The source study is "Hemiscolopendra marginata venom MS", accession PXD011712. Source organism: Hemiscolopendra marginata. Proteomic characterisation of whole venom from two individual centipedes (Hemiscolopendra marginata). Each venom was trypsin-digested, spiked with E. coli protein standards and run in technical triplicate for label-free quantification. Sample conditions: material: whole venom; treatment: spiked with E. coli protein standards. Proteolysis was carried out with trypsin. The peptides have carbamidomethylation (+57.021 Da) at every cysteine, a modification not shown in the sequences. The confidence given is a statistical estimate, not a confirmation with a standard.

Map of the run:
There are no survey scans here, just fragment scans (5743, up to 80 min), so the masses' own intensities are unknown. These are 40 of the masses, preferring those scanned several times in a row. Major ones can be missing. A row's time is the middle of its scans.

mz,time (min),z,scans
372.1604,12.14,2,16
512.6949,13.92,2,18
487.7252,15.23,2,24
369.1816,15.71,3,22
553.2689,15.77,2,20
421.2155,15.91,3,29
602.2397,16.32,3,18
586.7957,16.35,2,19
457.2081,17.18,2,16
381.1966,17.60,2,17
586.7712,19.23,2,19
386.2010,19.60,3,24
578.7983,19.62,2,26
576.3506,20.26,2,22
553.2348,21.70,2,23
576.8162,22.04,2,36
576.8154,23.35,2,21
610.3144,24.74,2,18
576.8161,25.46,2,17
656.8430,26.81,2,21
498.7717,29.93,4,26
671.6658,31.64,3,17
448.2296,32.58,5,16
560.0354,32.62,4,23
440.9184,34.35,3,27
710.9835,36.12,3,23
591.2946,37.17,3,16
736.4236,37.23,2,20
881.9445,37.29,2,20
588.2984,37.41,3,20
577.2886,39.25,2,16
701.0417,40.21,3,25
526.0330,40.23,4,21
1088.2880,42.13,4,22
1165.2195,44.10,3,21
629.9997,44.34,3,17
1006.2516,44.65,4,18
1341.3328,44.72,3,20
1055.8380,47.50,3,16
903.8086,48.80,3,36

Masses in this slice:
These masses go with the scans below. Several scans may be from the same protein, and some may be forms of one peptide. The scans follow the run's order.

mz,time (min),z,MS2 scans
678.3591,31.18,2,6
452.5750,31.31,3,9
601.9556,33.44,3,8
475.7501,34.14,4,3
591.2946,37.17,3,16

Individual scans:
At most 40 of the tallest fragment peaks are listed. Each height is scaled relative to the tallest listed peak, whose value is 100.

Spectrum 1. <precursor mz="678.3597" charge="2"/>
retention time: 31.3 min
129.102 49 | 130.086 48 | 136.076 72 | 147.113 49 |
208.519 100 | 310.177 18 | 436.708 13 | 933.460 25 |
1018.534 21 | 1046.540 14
Interpretation: GLEGRWYAIYK
Probability: 90%
Protein: Venom protein (A0A646QDU8, Hemiscolopendra marginata)
Annotated peaks: y1-H2O = 129.102, y1-NH3 = 130.086, imm. Y = 136.076, y1 = 147.113, y2 = 310.177, b8 = 933.460, b9 = 1046.540

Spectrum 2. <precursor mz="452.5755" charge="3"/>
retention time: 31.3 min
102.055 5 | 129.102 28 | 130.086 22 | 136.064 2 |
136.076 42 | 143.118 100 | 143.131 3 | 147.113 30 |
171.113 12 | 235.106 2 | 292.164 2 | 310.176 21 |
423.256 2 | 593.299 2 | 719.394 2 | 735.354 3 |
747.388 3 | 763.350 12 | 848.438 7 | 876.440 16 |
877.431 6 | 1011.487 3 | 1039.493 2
Interpretation: GLEGRWYAIYK
Probability: 90%
Protein: Venom protein (A0A646QDU8, Hemiscolopendra marginata)
Annotated peaks: imm. E = 102.055, y1-H2O = 129.102, y1-NH3 = 130.086, imm. Y = 136.076, a2 = 143.118, y1 = 147.113, b2 = 171.113, int(YA) = 235.106, y2-H2O = 292.164, y2 = 310.176, y3 = 423.256

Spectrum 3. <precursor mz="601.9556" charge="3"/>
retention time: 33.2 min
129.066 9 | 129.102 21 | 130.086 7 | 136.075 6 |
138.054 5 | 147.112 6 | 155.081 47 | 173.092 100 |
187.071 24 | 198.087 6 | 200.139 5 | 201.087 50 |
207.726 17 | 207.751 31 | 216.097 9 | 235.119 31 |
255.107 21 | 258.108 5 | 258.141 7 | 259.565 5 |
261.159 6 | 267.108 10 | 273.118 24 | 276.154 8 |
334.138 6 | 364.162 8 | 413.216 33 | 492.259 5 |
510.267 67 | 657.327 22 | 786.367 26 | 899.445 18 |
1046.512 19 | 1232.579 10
Interpretation: AEGSQVGEFLEFPHEK
Probability: 99%
Protein: Venom protein (A0A646QEW7, Hemiscolopendra marginata)
Annotated peaks: y1-H2O = 129.102, y1-NH3 = 130.086, y1 = 147.112, a2 = 173.092, int(EG) = 187.071, int(SQ-H2O) = 198.087, b2 = 201.087, int(SQ) = 216.097, int(PH) = 235.119, int(GSQ-H2O) = 255.107, b3 = 258.108, y2-H2O = 258.141, int(FL) = 261.159, int(HE) = 267.108, int(GSQ) = 273.118, y2 = 276.154, int(GEF) = 334.138, int(PHE) = 364.162, y3 = 413.216, y4-H2O = 492.259, y4 = 510.267, y5 = 657.327, y6 = 786.367, y7 = 899.445, y8 = 1046.512, y10 = 1232.579

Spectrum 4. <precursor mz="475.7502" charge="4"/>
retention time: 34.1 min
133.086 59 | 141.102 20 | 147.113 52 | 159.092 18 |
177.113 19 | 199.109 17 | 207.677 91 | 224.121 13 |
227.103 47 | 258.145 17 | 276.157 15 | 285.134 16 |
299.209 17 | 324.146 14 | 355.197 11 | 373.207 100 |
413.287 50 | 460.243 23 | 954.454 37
Interpretation: KIGPQVWHFAEFSPEK
Probability: 90%
Protein: Venom protein (A0A646QDU8, Hemiscolopendra marginata)
Annotated peaks: b3-H2O++ = 141.102, y1 = 147.113, imm. W = 159.092, int(PE-CO) = 199.109, int(PE) = 227.103, y2-H2O = 258.145, y2 = 276.157, int(HF) = 285.134, b3 = 299.209, int(WH) = 324.146, y3-H2O = 355.197, y3 = 373.207, y4 = 460.243, y8 = 954.454

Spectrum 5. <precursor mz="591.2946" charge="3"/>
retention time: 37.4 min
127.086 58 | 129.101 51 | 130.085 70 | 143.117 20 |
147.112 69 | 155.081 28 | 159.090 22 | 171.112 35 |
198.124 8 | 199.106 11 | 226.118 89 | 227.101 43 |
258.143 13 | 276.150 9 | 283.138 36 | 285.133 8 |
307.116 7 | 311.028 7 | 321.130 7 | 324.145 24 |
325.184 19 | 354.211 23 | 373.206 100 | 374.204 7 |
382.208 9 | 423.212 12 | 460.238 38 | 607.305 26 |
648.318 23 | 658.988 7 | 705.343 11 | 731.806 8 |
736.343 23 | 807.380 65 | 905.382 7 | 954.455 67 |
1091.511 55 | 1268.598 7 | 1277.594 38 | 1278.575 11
Against scan 4, the neutral mass is about 128.11 Da lighter. Shared peaks include scan 4's y1, y2, y3, y4 and y8.
Interpretation: IGPQVWHFAEFSPEK
Probability: 90%
Protein: Venom protein (A0A646QDU8, Hemiscolopendra marginata)
Annotated peaks: int(GP-CO) = 127.086, y1-H2O = 129.101, y1-NH3 = 130.085, a2 = 143.117, y1 = 147.112, int(GP) = 155.081, imm. W = 159.090, b2 = 171.112, int(PQ-CO) = 198.124, int(PE-CO) = 199.106, int(PQ) = 226.118, int(PE) = 227.101, y2-H2O = 258.143, y2 = 276.150, int(GPQ) = 283.138, int(HF) = 285.133, int(WH) = 324.145, int(PQV) = 325.184, y3 = 373.206, int(GPQV) = 382.208, int(VWH) = 423.212, y4 = 460.238, y5 = 607.305, b11-NH3++ = 648.318, y6 = 736.343, y7 = 807.380, y8 = 954.455, y9 = 1091.511, y10 = 1277.594

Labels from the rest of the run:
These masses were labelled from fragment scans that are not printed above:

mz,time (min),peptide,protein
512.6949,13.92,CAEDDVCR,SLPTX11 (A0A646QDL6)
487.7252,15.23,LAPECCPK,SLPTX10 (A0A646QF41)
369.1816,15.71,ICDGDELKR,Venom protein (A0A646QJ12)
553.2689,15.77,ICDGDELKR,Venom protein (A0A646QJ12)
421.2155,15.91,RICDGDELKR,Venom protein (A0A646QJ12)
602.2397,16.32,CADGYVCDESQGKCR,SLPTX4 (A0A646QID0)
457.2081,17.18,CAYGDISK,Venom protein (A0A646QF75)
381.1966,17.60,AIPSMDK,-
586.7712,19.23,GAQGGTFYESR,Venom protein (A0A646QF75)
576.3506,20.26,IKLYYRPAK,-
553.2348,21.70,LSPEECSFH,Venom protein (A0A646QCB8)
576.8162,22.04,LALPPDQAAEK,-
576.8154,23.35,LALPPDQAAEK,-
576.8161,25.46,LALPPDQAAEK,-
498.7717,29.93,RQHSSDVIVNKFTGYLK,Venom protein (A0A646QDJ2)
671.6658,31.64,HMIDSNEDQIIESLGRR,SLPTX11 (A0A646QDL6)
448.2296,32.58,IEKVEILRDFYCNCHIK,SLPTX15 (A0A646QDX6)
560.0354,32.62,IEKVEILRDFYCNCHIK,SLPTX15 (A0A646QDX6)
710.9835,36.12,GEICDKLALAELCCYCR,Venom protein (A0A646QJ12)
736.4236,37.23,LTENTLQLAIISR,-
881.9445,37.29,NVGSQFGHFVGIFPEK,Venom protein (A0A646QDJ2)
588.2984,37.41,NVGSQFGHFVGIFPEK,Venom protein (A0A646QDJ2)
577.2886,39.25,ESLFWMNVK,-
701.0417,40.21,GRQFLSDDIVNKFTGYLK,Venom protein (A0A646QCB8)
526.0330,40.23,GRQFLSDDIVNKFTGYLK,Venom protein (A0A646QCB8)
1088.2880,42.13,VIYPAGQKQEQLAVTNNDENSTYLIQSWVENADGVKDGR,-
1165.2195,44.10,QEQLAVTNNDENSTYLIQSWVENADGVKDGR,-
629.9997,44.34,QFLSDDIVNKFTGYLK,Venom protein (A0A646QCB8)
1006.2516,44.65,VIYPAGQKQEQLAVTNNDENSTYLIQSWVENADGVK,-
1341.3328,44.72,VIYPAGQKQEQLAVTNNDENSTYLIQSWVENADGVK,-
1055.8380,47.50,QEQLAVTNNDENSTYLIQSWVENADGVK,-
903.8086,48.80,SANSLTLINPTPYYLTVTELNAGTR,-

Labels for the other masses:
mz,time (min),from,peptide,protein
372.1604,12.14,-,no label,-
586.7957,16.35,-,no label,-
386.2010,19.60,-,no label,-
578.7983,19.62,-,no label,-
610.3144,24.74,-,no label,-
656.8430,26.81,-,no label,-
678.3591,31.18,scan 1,GLEGRWYAIYK,Venom protein (A0A646QDU8)
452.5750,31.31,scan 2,GLEGRWYAIYK,Venom protein (A0A646QDU8)
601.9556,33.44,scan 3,AEGSQVGEFLEFPHEK,Venom protein (A0A646QEW7)
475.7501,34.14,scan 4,KIGPQVWHFAEFSPEK,Venom protein (A0A646QDU8)
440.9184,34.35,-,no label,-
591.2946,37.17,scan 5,IGPQVWHFAEFSPEK,Venom protein (A0A646QDU8)

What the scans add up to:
- Scans 1, 2, 4 and 5: 3 peptides of Venom protein (A0A646QDU8, Hemiscolopendra marginata). These scans cover residues 35-45 and 159-174 of its 178 residues.